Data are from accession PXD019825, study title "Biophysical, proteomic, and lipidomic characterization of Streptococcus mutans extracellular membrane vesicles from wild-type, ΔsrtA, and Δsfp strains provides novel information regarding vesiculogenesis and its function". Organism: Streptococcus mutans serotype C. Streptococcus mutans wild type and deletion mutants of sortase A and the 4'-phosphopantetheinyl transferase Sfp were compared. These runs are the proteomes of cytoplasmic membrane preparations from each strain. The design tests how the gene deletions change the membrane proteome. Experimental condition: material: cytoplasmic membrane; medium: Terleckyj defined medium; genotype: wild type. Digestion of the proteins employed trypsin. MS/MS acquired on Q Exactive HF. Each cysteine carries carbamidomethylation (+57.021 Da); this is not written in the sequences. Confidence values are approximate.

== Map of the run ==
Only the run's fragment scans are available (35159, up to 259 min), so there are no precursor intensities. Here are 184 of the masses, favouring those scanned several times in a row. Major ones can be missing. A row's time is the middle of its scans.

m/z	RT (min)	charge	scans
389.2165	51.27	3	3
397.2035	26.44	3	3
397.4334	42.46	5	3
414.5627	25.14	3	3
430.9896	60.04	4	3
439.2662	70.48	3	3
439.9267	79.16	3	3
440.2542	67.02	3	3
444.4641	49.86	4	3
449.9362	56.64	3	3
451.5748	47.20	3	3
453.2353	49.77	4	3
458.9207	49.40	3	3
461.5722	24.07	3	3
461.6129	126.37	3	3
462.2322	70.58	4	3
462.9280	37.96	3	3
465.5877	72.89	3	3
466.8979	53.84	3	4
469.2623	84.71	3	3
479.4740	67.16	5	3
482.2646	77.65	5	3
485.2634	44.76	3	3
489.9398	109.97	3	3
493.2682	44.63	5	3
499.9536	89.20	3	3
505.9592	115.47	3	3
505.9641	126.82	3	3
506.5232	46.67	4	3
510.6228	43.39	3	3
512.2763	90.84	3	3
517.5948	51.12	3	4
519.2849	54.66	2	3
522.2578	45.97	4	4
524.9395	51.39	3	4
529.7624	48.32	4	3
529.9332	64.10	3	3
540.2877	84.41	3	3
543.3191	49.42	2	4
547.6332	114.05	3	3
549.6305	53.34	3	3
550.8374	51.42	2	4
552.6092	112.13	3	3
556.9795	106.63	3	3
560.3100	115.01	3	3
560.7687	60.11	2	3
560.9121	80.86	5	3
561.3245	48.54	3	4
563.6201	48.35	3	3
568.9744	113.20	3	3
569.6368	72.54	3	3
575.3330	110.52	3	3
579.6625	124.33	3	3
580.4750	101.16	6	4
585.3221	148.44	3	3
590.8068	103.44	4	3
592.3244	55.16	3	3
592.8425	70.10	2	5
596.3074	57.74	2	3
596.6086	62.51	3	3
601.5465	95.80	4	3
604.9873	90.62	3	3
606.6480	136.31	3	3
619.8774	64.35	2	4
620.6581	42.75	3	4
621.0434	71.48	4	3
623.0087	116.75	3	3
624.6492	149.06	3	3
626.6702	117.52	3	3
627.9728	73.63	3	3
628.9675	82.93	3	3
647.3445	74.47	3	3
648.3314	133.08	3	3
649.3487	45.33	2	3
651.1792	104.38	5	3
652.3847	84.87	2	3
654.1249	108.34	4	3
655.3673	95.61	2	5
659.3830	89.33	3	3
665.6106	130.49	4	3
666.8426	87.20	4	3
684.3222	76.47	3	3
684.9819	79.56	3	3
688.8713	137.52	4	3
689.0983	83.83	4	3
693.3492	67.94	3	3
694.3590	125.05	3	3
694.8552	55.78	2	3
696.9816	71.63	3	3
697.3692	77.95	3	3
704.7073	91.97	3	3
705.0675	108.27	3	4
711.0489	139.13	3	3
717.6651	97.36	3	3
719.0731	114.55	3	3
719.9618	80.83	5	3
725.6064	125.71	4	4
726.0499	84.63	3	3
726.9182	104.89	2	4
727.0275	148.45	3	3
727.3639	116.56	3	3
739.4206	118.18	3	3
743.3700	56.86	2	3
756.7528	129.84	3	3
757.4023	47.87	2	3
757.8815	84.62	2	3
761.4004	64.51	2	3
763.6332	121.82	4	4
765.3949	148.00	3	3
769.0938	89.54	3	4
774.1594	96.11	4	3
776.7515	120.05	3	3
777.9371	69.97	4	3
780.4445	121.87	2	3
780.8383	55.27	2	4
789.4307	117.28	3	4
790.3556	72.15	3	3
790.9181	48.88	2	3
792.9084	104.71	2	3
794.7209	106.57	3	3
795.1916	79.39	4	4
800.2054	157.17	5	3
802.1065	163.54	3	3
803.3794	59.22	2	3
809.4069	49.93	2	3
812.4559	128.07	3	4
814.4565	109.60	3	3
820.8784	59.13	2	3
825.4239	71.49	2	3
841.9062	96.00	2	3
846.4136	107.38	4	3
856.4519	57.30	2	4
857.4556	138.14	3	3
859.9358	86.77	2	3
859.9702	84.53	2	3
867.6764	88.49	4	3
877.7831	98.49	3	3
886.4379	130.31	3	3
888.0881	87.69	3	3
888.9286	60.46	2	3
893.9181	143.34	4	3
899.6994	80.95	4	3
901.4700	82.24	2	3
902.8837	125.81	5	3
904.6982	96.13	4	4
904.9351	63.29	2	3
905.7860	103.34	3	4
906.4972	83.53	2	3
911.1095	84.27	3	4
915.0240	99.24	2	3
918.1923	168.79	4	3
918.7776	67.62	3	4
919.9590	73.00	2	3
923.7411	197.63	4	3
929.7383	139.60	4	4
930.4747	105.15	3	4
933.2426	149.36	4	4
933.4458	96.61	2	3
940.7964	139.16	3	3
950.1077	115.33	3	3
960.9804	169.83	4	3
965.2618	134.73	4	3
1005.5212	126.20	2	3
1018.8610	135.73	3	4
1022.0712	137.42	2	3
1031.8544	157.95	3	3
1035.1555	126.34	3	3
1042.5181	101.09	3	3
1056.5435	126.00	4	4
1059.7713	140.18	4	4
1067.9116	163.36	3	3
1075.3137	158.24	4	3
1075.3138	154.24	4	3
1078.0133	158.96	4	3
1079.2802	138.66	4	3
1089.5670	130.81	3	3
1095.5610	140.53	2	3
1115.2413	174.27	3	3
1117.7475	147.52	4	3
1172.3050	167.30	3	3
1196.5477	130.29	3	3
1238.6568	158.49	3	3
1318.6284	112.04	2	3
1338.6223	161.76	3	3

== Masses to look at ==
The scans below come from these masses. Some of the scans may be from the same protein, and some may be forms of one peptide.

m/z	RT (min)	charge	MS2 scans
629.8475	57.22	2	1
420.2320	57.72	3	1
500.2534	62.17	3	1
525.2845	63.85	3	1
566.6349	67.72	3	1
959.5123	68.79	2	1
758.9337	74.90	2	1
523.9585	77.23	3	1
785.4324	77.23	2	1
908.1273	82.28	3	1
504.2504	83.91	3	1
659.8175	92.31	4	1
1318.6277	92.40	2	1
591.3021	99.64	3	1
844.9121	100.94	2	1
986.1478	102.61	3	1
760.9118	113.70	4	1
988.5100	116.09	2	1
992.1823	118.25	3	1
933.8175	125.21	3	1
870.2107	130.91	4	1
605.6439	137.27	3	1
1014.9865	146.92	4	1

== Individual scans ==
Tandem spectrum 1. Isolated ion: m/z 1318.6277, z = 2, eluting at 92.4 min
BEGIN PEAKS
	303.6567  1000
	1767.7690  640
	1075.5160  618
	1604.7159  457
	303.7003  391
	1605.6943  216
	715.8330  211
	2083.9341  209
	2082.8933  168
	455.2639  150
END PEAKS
What each peak is:
455.2639 → b6
1075.5160 → y9
1604.7159 → y14
1767.7690 → y15
Possible sequences:
#1 AAGIAAVDTVYSDVNNPEGFQNEVR (low)
From: Citrate lyase subunit beta (citE, A0AAX1K3W3), if the peptide is right

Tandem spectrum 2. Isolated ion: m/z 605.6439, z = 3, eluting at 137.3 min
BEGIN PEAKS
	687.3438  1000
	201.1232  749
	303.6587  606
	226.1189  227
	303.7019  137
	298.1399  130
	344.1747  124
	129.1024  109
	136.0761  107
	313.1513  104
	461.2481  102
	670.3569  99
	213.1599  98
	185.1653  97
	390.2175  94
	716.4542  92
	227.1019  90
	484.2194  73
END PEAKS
What each peak is:
129.1024 → y1-H2O
201.1232 → a2
226.1189 → int(PQ)
227.1019 → int(PE)
298.1399 → int(PEA)
313.1513 → int(PQS)
344.1747 → y6^2
390.2175 → y3
461.2481 → y4
484.2194 → int(PEAW)
670.3569 → int(PQSLLM)
687.3438 → y6
Possible sequences:
#1 DIPQSLLMMVPEAWGK (low)
From: Glutamate synthase large subunit (gltB, A0AAX1K0V6), if the peptide is right

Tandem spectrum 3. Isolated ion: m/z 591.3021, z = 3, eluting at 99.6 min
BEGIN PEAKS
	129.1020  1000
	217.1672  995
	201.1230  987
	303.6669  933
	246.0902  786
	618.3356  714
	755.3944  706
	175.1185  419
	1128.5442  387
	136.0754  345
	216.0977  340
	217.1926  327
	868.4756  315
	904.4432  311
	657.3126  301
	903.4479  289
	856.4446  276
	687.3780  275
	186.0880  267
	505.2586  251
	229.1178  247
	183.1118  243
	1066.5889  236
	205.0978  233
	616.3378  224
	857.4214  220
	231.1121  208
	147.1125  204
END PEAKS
What each peak is: none made
Possible sequences: unidentified

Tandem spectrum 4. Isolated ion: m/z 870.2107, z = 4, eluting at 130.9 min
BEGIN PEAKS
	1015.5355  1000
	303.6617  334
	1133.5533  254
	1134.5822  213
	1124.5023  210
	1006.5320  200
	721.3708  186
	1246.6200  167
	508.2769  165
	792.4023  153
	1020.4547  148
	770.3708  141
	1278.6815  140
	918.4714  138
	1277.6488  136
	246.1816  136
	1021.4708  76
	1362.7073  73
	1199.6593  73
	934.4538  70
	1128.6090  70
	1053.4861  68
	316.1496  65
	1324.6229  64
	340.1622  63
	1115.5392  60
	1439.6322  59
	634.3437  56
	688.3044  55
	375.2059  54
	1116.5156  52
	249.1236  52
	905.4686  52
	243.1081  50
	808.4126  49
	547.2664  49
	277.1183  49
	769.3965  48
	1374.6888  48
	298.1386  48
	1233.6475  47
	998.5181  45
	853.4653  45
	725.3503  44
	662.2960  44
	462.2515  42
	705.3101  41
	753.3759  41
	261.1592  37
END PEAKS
What each peak is: none made
Possible sequences: unknown

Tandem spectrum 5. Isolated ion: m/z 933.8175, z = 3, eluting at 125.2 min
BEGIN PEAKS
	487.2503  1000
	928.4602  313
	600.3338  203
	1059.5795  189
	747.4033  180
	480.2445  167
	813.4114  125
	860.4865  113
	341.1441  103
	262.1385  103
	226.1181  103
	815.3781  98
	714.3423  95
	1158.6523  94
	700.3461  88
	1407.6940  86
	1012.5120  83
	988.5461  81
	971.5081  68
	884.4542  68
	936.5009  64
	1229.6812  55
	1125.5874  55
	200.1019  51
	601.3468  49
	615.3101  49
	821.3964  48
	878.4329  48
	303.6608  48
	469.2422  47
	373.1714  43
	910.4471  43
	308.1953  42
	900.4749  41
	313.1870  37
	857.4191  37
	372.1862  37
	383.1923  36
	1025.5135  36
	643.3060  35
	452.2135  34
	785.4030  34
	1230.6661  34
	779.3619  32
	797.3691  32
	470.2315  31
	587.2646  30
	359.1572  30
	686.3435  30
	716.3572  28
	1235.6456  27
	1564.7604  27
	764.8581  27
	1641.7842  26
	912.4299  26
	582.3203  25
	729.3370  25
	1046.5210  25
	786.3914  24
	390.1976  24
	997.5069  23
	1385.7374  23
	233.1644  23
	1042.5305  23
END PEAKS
What each peak is:
200.1019 → int(AQ)
226.1181 → int(PQ)
262.1385 → y2
308.1953 → int(LPP)
313.1870 → int(AQL)
341.1441 → int(PQD)
372.1862 → y3-H2O
373.1714 → y3-NH3
383.1923 → int(PLGD)
390.1976 → y3
469.2422 → y4-H2O
480.2445 → int(PPLGD)
487.2503 → y4
582.3203 → y5-H2O
587.2646 → b5
600.3338 → y5
643.3060 → int(PPLGDY)
700.3461 → b6
747.4033 → y6
797.3691 → b7-H2O
815.3781 → b7
821.3964 → b15^2
860.4865 → y7
910.4471 → b8-H2O
928.4602 → b8
936.5009 → y17^2
971.5081 → y8-NH3
988.5461 → y8
1025.5135 → b9
1059.5795 → y9
1158.6523 → y10
1229.6812 → y11
1235.6456 → b11
1407.6940 → b13
1641.7842 → b15
Possible sequences:
#1 AKEEEIDLPPLGDYAVAQLFLPQDK (very high)
From: Glutamate synthase large subunit (gltB, A0AAX1K0V6)

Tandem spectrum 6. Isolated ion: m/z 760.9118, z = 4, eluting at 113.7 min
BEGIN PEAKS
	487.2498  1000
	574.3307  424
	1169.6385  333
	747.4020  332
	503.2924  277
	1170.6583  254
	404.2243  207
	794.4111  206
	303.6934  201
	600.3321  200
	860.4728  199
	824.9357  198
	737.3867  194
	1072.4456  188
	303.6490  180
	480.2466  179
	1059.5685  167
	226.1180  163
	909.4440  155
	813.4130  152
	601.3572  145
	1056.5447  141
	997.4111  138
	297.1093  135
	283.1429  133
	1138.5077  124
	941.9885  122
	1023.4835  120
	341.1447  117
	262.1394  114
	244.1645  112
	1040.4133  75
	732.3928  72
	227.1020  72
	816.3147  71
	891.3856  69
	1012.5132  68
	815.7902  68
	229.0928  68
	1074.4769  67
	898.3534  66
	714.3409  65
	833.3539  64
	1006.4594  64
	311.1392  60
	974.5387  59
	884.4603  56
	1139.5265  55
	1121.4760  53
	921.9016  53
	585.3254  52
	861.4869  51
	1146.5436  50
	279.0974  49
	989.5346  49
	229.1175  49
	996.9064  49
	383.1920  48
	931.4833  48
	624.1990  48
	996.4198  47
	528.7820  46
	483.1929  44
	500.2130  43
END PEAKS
Against scan 5, the neutral mass is about 241.19 Da heavier. The peaks in common include that scan's y2, y4, y5, y6, y7 and y9. Shifted by that mass, divided by the ion's charge: scan 5's b7 to 1056.5447 (b9 here), b8 to 1169.6385 (b10 here), b15^2 to 941.9885 (b17^2 here).
What each peak is:
262.1394 → y2
341.1447 → int(PQD)
383.1920 → int(PLGD)
480.2466 → int(PPLGD)
487.2498 → y4
528.7820 → b9^2
585.3254 → b10^2
600.3321 → y5
747.4020 → y6
824.9357 → b15^2
860.4728 → y7
941.9885 → b17^2
1056.5447 → b9
1059.5685 → y9
1169.6385 → b10
Possible sequences:
#1 LKAKEEEIDLPPLGDYAVAQLFLPQDK (high)
From: Glutamate synthase large subunit (gltB, A0AAX1K0V6)

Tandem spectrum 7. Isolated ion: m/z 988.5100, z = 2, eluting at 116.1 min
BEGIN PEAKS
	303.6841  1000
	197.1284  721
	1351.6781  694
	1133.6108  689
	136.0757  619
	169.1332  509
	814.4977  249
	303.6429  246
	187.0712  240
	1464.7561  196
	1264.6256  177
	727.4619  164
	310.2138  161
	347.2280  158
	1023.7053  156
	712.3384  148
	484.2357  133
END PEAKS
What each peak is:
169.1332 → int(PV-CO)
187.0712 → b2
197.1284 → int(PV)
347.2280 → y3
712.3384 → b7
727.4619 → y7
814.4977 → y8
1133.6108 → y11
1264.6256 → y12
1351.6781 → y13
1464.7561 → y14
Possible sequences:
#1 GEEPVISMGFDSPLAVLSK (high)
From: Glutamate synthase large subunit (gltB, A0AAX1K0V6)

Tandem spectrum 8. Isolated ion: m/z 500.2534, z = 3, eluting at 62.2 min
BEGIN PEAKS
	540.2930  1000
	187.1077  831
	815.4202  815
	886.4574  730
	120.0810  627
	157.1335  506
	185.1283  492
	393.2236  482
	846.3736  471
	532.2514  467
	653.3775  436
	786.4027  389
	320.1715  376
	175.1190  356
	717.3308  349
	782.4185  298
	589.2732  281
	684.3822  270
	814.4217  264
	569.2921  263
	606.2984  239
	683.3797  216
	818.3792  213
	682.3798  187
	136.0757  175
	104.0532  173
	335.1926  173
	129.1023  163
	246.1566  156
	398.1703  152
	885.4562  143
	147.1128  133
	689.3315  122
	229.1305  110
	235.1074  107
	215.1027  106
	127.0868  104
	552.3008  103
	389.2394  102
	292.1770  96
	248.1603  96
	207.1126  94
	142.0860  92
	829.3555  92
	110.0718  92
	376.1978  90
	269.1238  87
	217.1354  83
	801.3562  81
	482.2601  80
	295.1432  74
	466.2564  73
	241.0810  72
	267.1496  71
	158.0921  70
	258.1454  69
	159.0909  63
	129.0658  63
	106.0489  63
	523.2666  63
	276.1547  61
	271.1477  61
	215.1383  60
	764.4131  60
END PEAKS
What each peak is:
120.0810 → imm. F
136.0757 → imm. Y
158.0921 → y1-NH3
175.1190 → y1
229.1305 → y2-NH3
246.1566 → y2
292.1770 → a2
295.1432 → b5^2
320.1715 → b2
376.1978 → y3-NH3
393.2236 → y3
398.1703 → int(PDGQ)
523.2666 → y4-NH3
532.2514 → b4
540.2930 → y4
589.2732 → b5
653.3775 → y5
689.3315 → a6
717.3308 → b6
764.4131 → y6-H2O
782.4185 → y6
818.3792 → a7
829.3555 → b7-NH3
846.3736 → b7
Possible sequences:
#1 RYPDGQELFFAR (very high)
From: Citrate lyase subunit beta (citE, A0AAX1K3W3)
Another precursor seems to contribute: IAMLSFSTK, charge 2, m/z 499.27; its peaks: y1 147.1128, b2 185.1283, y2 248.1603, y3 335.1926, y4 482.2601, y5 569.2921, y6 682.3798

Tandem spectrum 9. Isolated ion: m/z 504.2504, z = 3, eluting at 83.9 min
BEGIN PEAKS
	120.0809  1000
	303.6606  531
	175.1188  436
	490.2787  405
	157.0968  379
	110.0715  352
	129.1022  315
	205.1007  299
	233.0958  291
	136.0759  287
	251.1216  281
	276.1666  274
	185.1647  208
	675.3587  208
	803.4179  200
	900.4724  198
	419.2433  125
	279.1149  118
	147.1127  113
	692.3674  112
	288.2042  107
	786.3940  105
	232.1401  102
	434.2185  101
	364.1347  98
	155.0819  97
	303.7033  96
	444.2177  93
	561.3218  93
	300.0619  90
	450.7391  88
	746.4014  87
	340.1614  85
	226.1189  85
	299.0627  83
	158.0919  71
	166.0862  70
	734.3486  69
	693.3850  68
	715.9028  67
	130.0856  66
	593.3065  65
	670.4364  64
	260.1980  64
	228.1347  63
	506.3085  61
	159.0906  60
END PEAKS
What each peak is:
120.0809 → imm. F
155.0819 → int(PG)
158.0919 → y1-NH3
175.1188 → y1
205.1007 → a2
226.1189 → int(PGA)
233.0958 → b2
251.1216 → int(MF-CO)
279.1149 → int(MF)
288.2042 → y2
340.1614 → int(PGAN)
364.1347 → b3
419.2433 → y3
450.7391 → y9^2
490.2787 → y4
561.3218 → y5
675.3587 → y6
746.4014 → y7
786.3940 → y8-NH3
803.4179 → y8
900.4724 → y9
Possible sequences:
#1 TMMFVPGANAAMLR picked at isotope +1 (very high)
From: Citrate lyase subunit beta (citE, A0AAX1K3W3)

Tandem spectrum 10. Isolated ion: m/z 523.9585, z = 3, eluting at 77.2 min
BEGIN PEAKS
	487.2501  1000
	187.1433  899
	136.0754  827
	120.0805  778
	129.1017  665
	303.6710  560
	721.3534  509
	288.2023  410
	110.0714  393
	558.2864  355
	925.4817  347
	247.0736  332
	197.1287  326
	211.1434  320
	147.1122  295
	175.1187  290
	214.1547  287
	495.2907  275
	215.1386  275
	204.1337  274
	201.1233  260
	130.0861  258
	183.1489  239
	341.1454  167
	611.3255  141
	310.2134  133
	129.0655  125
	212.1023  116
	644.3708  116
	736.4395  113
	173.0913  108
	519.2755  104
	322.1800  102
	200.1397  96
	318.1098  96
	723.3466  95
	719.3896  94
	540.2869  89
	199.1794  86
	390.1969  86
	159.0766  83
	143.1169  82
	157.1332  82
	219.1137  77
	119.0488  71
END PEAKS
What each peak is:
129.1017 → y1-H2O
130.0861 → y1-NH3
136.0754 → imm. Y
147.1122 → y1
214.1547 → a2
310.2134 → int(PLV)
341.1454 → int(PNE)
390.1969 → y3
487.2501 → y4
495.2907 → int(PLVNA)
558.2864 → y5
721.3534 → y6
736.4395 → b7
Possible sequences:
#1 QIPLVNAIYAPNEK (high)
From: Citrate lyase subunit beta (citE, A0AAX1K3W3)

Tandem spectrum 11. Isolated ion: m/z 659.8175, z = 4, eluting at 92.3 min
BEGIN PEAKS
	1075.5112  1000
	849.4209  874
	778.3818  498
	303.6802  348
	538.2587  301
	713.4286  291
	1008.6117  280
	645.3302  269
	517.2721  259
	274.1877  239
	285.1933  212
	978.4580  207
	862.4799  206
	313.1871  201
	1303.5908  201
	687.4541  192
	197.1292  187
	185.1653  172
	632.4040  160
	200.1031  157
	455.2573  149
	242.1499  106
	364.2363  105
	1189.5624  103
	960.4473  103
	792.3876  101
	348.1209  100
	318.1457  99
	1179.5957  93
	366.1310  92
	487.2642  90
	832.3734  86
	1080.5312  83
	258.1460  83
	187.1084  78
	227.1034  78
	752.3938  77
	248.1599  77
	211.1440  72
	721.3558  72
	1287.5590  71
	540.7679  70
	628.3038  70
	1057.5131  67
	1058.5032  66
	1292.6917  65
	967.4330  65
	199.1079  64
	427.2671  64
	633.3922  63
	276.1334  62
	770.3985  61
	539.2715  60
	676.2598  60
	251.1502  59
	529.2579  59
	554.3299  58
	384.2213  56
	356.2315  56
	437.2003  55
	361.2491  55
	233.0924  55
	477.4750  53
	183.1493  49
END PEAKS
What each peak is:
199.1079 → int(PE-CO)
200.1031 → b3
227.1034 → int(PE)
242.1499 → int(AGI)
274.1877 → y2
276.1334 → int(FQ)
285.1933 → a4
313.1871 → b4
366.1310 → int(YSD)
384.2213 → b5
427.2671 → a6
455.2573 → b6
517.2721 → y4
529.2579 → y9-H2O^2
538.2587 → y9^2
554.3299 → b7
628.3038 → y5-NH3
645.3302 → y5
752.3938 → b9-H2O
770.3985 → b9
792.3876 → y6
849.4209 → y7
960.4473 → y8-H2O
978.4580 → y8
1057.5131 → y9-H2O
1058.5032 → y9-NH3
1075.5112 → y9
1189.5624 → y10
1303.5908 → y11
Possible sequences:
#1 AAGIAAVDTVYSDVNNPEGFQNEVR (very high)
From: Citrate lyase subunit beta (citE, A0AAX1K3W3)

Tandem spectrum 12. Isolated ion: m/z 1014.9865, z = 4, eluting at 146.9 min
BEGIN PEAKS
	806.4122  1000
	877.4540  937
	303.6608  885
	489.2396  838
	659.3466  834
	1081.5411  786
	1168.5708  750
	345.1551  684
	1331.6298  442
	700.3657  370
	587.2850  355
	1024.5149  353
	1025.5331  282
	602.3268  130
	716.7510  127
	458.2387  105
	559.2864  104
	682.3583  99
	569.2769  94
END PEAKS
What each peak is: none made
Possible sequences: no reliable match
Part of the spectrum fits: TGWIEILGAGMVHPSVLEMSGVDSEEYSGFAFGLGQER, charge 4, m/z 1014.73; its peaks: b3 345.1551, b4 458.2387, y4 489.2396, b5 587.2850, y5 602.3268, y6 659.3466, b6 700.3657, y7 806.4122, y8 877.4540, y9 1024.5149, y10 1081.5411, y11 1168.5708, y12 1331.6298

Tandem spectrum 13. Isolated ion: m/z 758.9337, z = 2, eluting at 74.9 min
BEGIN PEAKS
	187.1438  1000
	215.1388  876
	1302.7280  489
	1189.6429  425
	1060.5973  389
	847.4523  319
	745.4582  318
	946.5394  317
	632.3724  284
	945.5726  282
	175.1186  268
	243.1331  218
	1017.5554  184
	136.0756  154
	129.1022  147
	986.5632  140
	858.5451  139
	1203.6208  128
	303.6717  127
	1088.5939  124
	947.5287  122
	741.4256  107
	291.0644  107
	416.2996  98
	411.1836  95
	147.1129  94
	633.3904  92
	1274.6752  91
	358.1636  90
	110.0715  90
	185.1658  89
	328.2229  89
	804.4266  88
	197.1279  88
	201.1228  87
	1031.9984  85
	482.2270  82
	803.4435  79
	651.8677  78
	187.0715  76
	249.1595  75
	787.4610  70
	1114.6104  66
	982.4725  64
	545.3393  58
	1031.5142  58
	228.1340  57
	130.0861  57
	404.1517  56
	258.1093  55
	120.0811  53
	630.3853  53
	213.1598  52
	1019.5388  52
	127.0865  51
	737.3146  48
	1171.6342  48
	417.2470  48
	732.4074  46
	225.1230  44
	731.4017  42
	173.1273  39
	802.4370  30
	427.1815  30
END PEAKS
What each peak is:
173.1273 → int(SL-CO)
175.1186 → y1
187.1438 → a2
197.1279 → b2-H2O
201.1228 → int(SL)
215.1388 → b2
328.2229 → b3
358.1636 → int(LED)
416.2996 → y3
545.3393 → y4
632.3724 → y5
651.8677 → y11^2
745.4582 → y6
858.5451 → y7
945.5726 → y8
1060.5973 → y9
1171.6342 → y10-H2O
1189.6429 → y10
1302.7280 → y11
Possible sequences:
#1 TILEDSLISEIKR (very high)
From: Glutamate synthase large subunit (gltB, A0AAX1K0V6)
Another precursor seems to contribute: ELADAAVSTIEIER, charge 2, m/z 758.90; its peaks: b2 243.1331, y3 417.2470, y7 847.4523, y9 1017.5554, y10 1088.5939, y11 1203.6208

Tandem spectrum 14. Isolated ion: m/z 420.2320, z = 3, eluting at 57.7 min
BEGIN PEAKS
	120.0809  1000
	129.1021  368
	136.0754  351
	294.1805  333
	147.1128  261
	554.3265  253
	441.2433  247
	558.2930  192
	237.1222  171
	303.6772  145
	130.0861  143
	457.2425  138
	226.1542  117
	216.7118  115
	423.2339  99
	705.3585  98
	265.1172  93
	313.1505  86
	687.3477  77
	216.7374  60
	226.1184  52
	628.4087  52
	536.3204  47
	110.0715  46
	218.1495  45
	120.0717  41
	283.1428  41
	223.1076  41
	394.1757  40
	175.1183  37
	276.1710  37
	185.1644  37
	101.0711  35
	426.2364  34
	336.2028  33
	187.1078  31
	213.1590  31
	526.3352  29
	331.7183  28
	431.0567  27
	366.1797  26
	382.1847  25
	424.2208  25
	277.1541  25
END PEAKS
What each peak is:
101.0711 → imm. Q
120.0809 → imm. F
129.1021 → y1-H2O
130.0861 → y1-NH3
136.0754 → imm. Y
147.1128 → y1
226.1184 → int(PQ)
226.1542 → b2
237.1222 → int(TY-CO)
265.1172 → int(TY)
276.1710 → y2-H2O
277.1541 → y2-NH3
294.1805 → y2
313.1505 → int(PQS)
336.2028 → b3-H2O
423.2339 → b4-H2O
424.2208 → b4-NH3
426.2364 → int(PQSL)
441.2433 → b4
457.2425 → y3
526.3352 → a5
536.3204 → b5-H2O
554.3265 → b5
558.2930 → y4
687.3477 → y5-H2O
705.3585 → y5
Possible sequences:
#1 KPQSLFTYFK (very high)
From: Glutamate synthase large subunit (gltB, A0AAX1K0V6)

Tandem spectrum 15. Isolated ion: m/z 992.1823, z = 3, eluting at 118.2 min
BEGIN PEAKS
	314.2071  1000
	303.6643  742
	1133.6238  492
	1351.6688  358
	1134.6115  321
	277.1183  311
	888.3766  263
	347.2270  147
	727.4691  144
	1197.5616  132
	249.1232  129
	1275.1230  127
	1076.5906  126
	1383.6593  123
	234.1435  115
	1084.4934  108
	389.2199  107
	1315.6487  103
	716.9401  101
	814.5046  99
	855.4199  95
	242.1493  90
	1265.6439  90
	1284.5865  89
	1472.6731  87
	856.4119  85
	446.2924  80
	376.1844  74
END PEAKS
Against scan 7, this peptide measures about 998.52 Da heavier. Shared peaks include that scan's y3, y7, y8, y11 and y13.
What each peak is:
234.1435 → y2
314.2071 → b3
347.2270 → y3
446.2924 → y4
727.4691 → y7
814.5046 → y8
1076.5906 → y10
1133.6238 → y11
1265.6439 → y24-H2O^2
1351.6688 → y13
Possible sequences:
#1 TVILPMSEKGEEPVISMGFDSPLAVLSK (high)
From: Glutamate synthase large subunit (gltB, A0AAX1K0V6)

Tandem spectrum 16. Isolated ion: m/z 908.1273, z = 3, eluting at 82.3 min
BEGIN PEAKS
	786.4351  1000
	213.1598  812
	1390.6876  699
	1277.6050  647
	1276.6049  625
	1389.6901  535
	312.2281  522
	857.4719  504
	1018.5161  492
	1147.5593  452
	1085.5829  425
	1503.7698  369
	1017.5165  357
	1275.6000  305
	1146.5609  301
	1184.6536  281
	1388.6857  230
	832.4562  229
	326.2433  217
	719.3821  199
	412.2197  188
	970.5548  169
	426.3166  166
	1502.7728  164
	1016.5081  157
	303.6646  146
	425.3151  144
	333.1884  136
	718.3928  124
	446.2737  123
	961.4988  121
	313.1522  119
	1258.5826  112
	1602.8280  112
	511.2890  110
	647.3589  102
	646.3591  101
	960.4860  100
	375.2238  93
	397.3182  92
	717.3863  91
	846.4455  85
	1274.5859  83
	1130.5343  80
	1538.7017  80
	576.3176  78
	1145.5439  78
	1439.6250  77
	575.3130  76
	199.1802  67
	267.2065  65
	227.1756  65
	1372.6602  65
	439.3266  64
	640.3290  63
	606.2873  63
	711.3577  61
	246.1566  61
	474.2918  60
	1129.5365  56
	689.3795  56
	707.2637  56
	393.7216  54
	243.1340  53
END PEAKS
What each peak is:
313.1522 → int(PSQ)
375.2238 → y3
393.7216 → y7^2
412.2197 → int(PSQV)
474.2918 → y4
511.2890 → int(PSQVV)
606.2873 → b5
640.3290 → int(PSQVVE)
689.3795 → y6
786.4351 → y7
832.4562 → b7
857.4719 → y8
970.5548 → y9
1085.5829 → y10
1184.6536 → y11
1538.7017 → b14
Possible sequences:
#1 TKDNFLICSSESGVVDIAPSQVVEK (very high)
From: Glutamate synthase large subunit (gltB, A0AAX1K0V6)

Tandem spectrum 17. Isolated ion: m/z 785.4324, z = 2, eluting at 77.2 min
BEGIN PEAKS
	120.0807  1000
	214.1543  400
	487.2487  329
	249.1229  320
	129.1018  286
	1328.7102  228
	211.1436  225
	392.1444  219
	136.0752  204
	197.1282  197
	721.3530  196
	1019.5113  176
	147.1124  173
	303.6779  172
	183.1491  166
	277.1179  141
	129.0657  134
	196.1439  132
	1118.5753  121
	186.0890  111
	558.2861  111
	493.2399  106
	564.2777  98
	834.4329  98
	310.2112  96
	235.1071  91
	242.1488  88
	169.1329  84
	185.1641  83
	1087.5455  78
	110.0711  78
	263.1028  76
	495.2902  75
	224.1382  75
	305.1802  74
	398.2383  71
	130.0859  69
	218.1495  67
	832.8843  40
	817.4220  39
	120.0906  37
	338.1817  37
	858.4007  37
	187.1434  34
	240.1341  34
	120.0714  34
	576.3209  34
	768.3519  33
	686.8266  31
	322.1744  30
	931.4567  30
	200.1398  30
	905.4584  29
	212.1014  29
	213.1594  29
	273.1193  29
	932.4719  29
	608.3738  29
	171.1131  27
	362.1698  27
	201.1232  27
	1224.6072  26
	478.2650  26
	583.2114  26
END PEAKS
Same neutral mass as scan 10, in a different charge state and at about the same time. The peaks in common include scan 10's y1, y4, y5 and y6.
What each peak is:
129.1018 → y1-H2O
130.0859 → y1-NH3
136.0752 → imm. Y
147.1124 → y1
214.1543 → a2
224.1382 → b2-H2O
242.1488 → b2
310.2112 → int(PLV)
322.1744 → b3-NH3
398.2383 → int(LVNA)
487.2487 → y4
495.2902 → int(PLVNA)
558.2861 → y5
608.3738 → int(PLVNAI)
721.3530 → y6
834.4329 → y7
1019.5113 → y9
1118.5753 → y10
1328.7102 → y12
Possible sequences:
#1 QIPLVNAIYAPNEK (very high)
From: Citrate lyase subunit beta (citE, A0AAX1K3W3)
Another precursor seems to contribute: FEDFVFNDNHGVNGPVAGMSAK, charge 3, m/z 784.70; its peaks: y2 218.1495, b2 277.1179, y3 305.1802, b3 392.1444, y5 493.2399, y6 564.2777, y9 817.4220, y10 931.4567, y12 1087.5455, y13 1224.6072

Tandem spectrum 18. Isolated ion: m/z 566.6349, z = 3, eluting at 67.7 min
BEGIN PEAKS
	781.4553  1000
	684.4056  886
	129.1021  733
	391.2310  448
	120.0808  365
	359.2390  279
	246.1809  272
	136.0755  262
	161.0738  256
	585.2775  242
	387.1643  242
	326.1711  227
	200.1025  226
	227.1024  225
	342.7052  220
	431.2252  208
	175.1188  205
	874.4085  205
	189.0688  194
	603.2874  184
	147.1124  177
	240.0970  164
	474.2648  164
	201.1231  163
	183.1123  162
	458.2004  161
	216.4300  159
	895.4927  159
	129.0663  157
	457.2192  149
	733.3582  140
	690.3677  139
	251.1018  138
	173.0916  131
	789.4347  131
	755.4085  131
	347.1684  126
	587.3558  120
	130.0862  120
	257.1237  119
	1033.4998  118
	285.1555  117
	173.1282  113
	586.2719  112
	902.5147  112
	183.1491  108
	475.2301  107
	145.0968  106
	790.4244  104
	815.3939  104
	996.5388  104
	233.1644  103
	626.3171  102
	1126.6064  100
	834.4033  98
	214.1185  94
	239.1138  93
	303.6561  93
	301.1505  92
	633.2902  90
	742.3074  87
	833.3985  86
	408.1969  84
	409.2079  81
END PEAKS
What each peak is:
120.0808 → imm. F
173.1282 → int(VT-CO)
175.1188 → y1
183.1123 → int(VT-H2O)
200.1025 → int(AQ)
201.1231 → int(VT)
239.1138 → b2-H2O
240.0970 → b2-NH3
257.1237 → b2
326.1711 → int(PID)
342.7052 → y6^2
347.1684 → int(QFA)
359.2390 → y3
387.1643 → b3-NH3
391.2310 → y7^2
457.2192 → b4-H2O
458.2004 → b4-NH3
474.2648 → y4
475.2301 → b4
585.2775 → b5-H2O
587.3558 → y5
603.2874 → b5
684.4056 → y6
781.4553 → y7
895.4927 → y8
996.5388 → y9
Possible sequences:
#1 QQFAQVTNPPIDAIR (very high)
From: Glutamate synthase large subunit (gltB, A0AAX1K0V6)

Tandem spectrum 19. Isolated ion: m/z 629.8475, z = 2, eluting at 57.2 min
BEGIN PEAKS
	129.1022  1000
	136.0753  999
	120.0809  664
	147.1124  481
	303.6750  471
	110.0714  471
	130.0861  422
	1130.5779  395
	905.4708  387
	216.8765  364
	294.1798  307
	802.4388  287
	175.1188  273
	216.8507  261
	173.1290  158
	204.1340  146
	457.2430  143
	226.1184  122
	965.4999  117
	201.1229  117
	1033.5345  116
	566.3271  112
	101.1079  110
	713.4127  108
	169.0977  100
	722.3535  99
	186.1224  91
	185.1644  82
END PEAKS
The same neutral mass as scan 14, at another charge. The peaks in common include that scan's y1, y2 and y3.
What each peak is:
101.1079 → a1
120.0809 → imm. F
129.1022 → y1-H2O
130.0861 → y1-NH3
136.0753 → imm. Y
147.1124 → y1
173.1290 → int(SL-CO)
201.1229 → int(SL)
226.1184 → int(PQ)
294.1798 → y2
457.2430 → y3
802.4388 → b7
905.4708 → y7
965.4999 → b8
1033.5345 → y8
1130.5779 → y9
Possible sequences:
#1 KPQSLFTYFK (very high)
From: Glutamate synthase large subunit (gltB, A0AAX1K0V6)

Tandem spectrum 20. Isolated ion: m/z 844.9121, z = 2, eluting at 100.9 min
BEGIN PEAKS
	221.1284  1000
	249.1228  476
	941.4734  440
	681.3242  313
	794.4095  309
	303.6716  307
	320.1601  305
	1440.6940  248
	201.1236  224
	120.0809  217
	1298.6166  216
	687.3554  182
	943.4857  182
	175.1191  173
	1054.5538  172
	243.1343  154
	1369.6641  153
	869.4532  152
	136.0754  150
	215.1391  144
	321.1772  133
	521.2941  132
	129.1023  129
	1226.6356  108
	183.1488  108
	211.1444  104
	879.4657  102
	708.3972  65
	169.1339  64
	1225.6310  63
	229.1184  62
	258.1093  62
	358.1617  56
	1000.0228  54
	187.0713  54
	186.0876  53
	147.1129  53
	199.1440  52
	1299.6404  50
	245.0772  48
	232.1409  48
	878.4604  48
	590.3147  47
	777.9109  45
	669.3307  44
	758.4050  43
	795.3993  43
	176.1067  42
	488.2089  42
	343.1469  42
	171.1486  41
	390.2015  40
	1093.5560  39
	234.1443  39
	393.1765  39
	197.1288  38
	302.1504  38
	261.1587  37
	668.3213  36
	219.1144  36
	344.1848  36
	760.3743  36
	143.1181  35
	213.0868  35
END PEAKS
What each peak is:
120.0809 → imm. F
129.1023 → y1-H2O
147.1129 → y1
187.0713 → int(AD)
201.1236 → int(SL)
215.1391 → int(EL-CO)
219.1144 → int(FA)
221.1284 → a2
234.1443 → y2
243.1343 → int(EL)
245.0772 → int(DE)
249.1228 → b2
258.1093 → int(AAD)
261.1587 → int(LF)
302.1504 → b3-H2O
320.1601 → b3
321.1772 → y3
358.1617 → int(DEL)
390.2015 → int(ELF)
488.2089 → b5-H2O
521.2941 → y5
681.3242 → y6
794.4095 → y7
941.4734 → y8
1054.5538 → y9
1298.6166 → y11
1369.6641 → y12
1440.6940 → y13
Possible sequences:
#1 TFAADELFICSLSSK (very high)
From: Glutamate synthase large subunit (gltB, A0AAX1K0V6)

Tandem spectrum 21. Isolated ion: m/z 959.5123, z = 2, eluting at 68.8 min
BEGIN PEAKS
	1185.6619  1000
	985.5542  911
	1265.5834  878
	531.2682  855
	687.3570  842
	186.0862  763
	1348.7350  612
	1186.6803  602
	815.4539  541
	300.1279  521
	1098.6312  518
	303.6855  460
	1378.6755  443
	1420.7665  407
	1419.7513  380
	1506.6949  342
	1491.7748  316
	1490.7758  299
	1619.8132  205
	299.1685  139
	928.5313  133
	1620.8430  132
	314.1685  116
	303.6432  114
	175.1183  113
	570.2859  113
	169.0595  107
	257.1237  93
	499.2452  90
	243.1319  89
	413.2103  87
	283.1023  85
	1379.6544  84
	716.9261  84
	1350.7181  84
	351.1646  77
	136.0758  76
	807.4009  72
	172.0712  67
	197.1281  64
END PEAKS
What each peak is:
136.0758 → imm. Y
169.0595 → b2-NH3
175.1183 → y1
186.0862 → b2
197.1281 → int(PV)
243.1319 → int(LE)
299.1685 → b3
314.1685 → int(LEA)
499.2452 → b5
570.2859 → b6
687.3570 → y6
815.4539 → y7
928.5313 → y8
985.5542 → y9
1098.6312 → y10
1185.6619 → y11
1348.7350 → y12
1419.7513 → y13
1420.7665 → y13 13C
Possible sequences:
#1 GQLEAAYSLGIKPVNAMR (very high)
From: Amino acid ABC transporter permease (IGS65_005120, A0AAX1K187)

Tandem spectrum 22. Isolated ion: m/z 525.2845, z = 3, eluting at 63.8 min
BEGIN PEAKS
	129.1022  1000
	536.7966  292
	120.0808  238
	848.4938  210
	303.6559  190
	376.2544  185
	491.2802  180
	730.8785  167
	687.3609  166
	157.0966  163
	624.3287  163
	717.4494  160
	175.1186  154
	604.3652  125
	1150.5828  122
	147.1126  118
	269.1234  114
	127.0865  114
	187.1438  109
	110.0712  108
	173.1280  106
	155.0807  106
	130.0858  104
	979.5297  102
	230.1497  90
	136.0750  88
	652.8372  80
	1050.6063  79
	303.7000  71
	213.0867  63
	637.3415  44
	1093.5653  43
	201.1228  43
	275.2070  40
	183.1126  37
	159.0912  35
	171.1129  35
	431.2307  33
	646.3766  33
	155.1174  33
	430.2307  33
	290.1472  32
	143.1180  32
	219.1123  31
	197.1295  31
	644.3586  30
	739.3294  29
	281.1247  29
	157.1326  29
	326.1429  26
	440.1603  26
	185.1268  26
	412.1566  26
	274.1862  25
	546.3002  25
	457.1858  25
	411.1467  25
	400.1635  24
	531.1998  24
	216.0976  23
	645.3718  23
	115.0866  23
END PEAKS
What each peak is:
127.0865 → int(GP-CO)
129.1022 → a2
130.0858 → y1-NH3
143.1180 → int(LG-CO)
147.1126 → y1
155.0807 → int(GP)
157.0966 → b2
171.1129 → int(LG)
230.1497 → int(TK)
269.1234 → int(PGN)
275.2070 → y2
326.1429 → int(GPGN)
376.2544 → y3
400.1635 → int(PGNM)
491.2802 → y4
604.3652 → y5
624.3287 → y11^2
652.8372 → y12^2
717.4494 → y6
848.4938 → y7
979.5297 → y8
1093.5653 → y9
1150.5828 → y10
Possible sequences:
#1 GVLGPGNMMLIDTKK (very high)
From: Glutamate synthase large subunit (gltB, A0AAX1K0V6)

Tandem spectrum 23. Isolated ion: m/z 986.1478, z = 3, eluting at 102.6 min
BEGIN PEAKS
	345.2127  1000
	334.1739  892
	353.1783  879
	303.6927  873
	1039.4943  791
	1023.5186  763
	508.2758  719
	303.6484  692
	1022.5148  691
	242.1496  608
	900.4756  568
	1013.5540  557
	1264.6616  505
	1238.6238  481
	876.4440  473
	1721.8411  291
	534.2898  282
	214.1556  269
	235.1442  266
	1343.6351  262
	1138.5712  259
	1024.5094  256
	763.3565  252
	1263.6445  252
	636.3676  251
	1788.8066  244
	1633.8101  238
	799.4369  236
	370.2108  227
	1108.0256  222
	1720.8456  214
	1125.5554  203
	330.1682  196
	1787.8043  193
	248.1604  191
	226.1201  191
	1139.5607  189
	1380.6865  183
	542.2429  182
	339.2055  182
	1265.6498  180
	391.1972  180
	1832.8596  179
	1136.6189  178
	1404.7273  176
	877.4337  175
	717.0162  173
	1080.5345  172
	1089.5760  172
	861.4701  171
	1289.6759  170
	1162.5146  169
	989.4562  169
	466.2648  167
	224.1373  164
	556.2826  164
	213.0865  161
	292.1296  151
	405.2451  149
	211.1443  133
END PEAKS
What each peak is:
214.1556 → a2
224.1373 → b2-H2O
242.1496 → b2
330.1682 → int(DTI)
353.1783 → b3-NH3
370.2108 → b3
391.1972 → int(YIN)
466.2648 → b4-NH3
534.2898 → y5
542.2429 → int(PDTID)
763.3565 → y7
876.4440 → y8
1039.4943 → y9
1138.5712 → y10
1380.6865 → y12
1787.8043 → y15
1788.8066 → y15 13C
Possible sequences:
#1 QLQLMQPDTIDEYELVYINDGSKDK picked at isotope +1 (high)
From: Stress response protein possible glycosyltransferase involved in cell wall biogenesis (csbB, Q8DRY8)

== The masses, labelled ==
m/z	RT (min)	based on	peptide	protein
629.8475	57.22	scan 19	KPQSLFTYFK	gltB
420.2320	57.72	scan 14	KPQSLFTYFK	gltB
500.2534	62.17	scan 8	RYPDGQELFFAR	citE
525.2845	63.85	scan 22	GVLGPGNMMLIDTKK	gltB
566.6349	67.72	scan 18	QQFAQVTNPPIDAIR	gltB
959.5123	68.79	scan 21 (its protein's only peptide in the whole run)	GQLEAAYSLGIKPVNAMR	Amino acid ABC transporter permease (A0AAX1K187) (rests on one peptide)
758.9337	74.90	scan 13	TILEDSLISEIKR	gltB
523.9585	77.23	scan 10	QIPLVNAIYAPNEK	citE
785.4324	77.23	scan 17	QIPLVNAIYAPNEK	citE
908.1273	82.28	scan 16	TKDNFLICSSESGVVDIAPSQVVEK	gltB
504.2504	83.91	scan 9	TMMFVPGANAAMLR picked at isotope +1	citE
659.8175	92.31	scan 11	AAGIAAVDTVYSDVNNPEGFQNEVR	citE
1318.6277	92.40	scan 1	AAGIAAVDTVYSDVNNPEGFQNEVR (uncertain)	citE, if the peptide is right
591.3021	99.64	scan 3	unlabelled	-
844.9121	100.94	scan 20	TFAADELFICSLSSK	gltB
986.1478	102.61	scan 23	QLQLMQPDTIDEYELVYINDGSKDK picked at isotope +1	csbB
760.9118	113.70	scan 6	LKAKEEEIDLPPLGDYAVAQLFLPQDK	gltB
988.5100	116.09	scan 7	GEEPVISMGFDSPLAVLSK	gltB
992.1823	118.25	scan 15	TVILPMSEKGEEPVISMGFDSPLAVLSK	gltB
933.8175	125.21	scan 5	AKEEEIDLPPLGDYAVAQLFLPQDK	gltB
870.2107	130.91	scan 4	unlabelled	-
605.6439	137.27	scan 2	DIPQSLLMMVPEAWGK (uncertain)	gltB, if the peptide is right
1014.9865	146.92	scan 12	unlabelled	-

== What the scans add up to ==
- Scans 5, 6, 7, 13, 14, 15, 16, 18, 19, 20 and 22: 10 peptides of Glutamate synthase large subunit (gltB, A0AAX1K0V6). These scans cover residues 79-105, 109-121, 181-195, 363-402 and 463-515 of its 1505 residues. Scan 2 may belong here too.
- Scans 8, 9, 10, 11 and 17: 4 peptides of Citrate lyase subunit beta (citE, A0AAX1K3W3). These scans cover residues 7-20, 165-176, 185-209 and 226-239 of its 300 residues. Scan 1 may belong here too.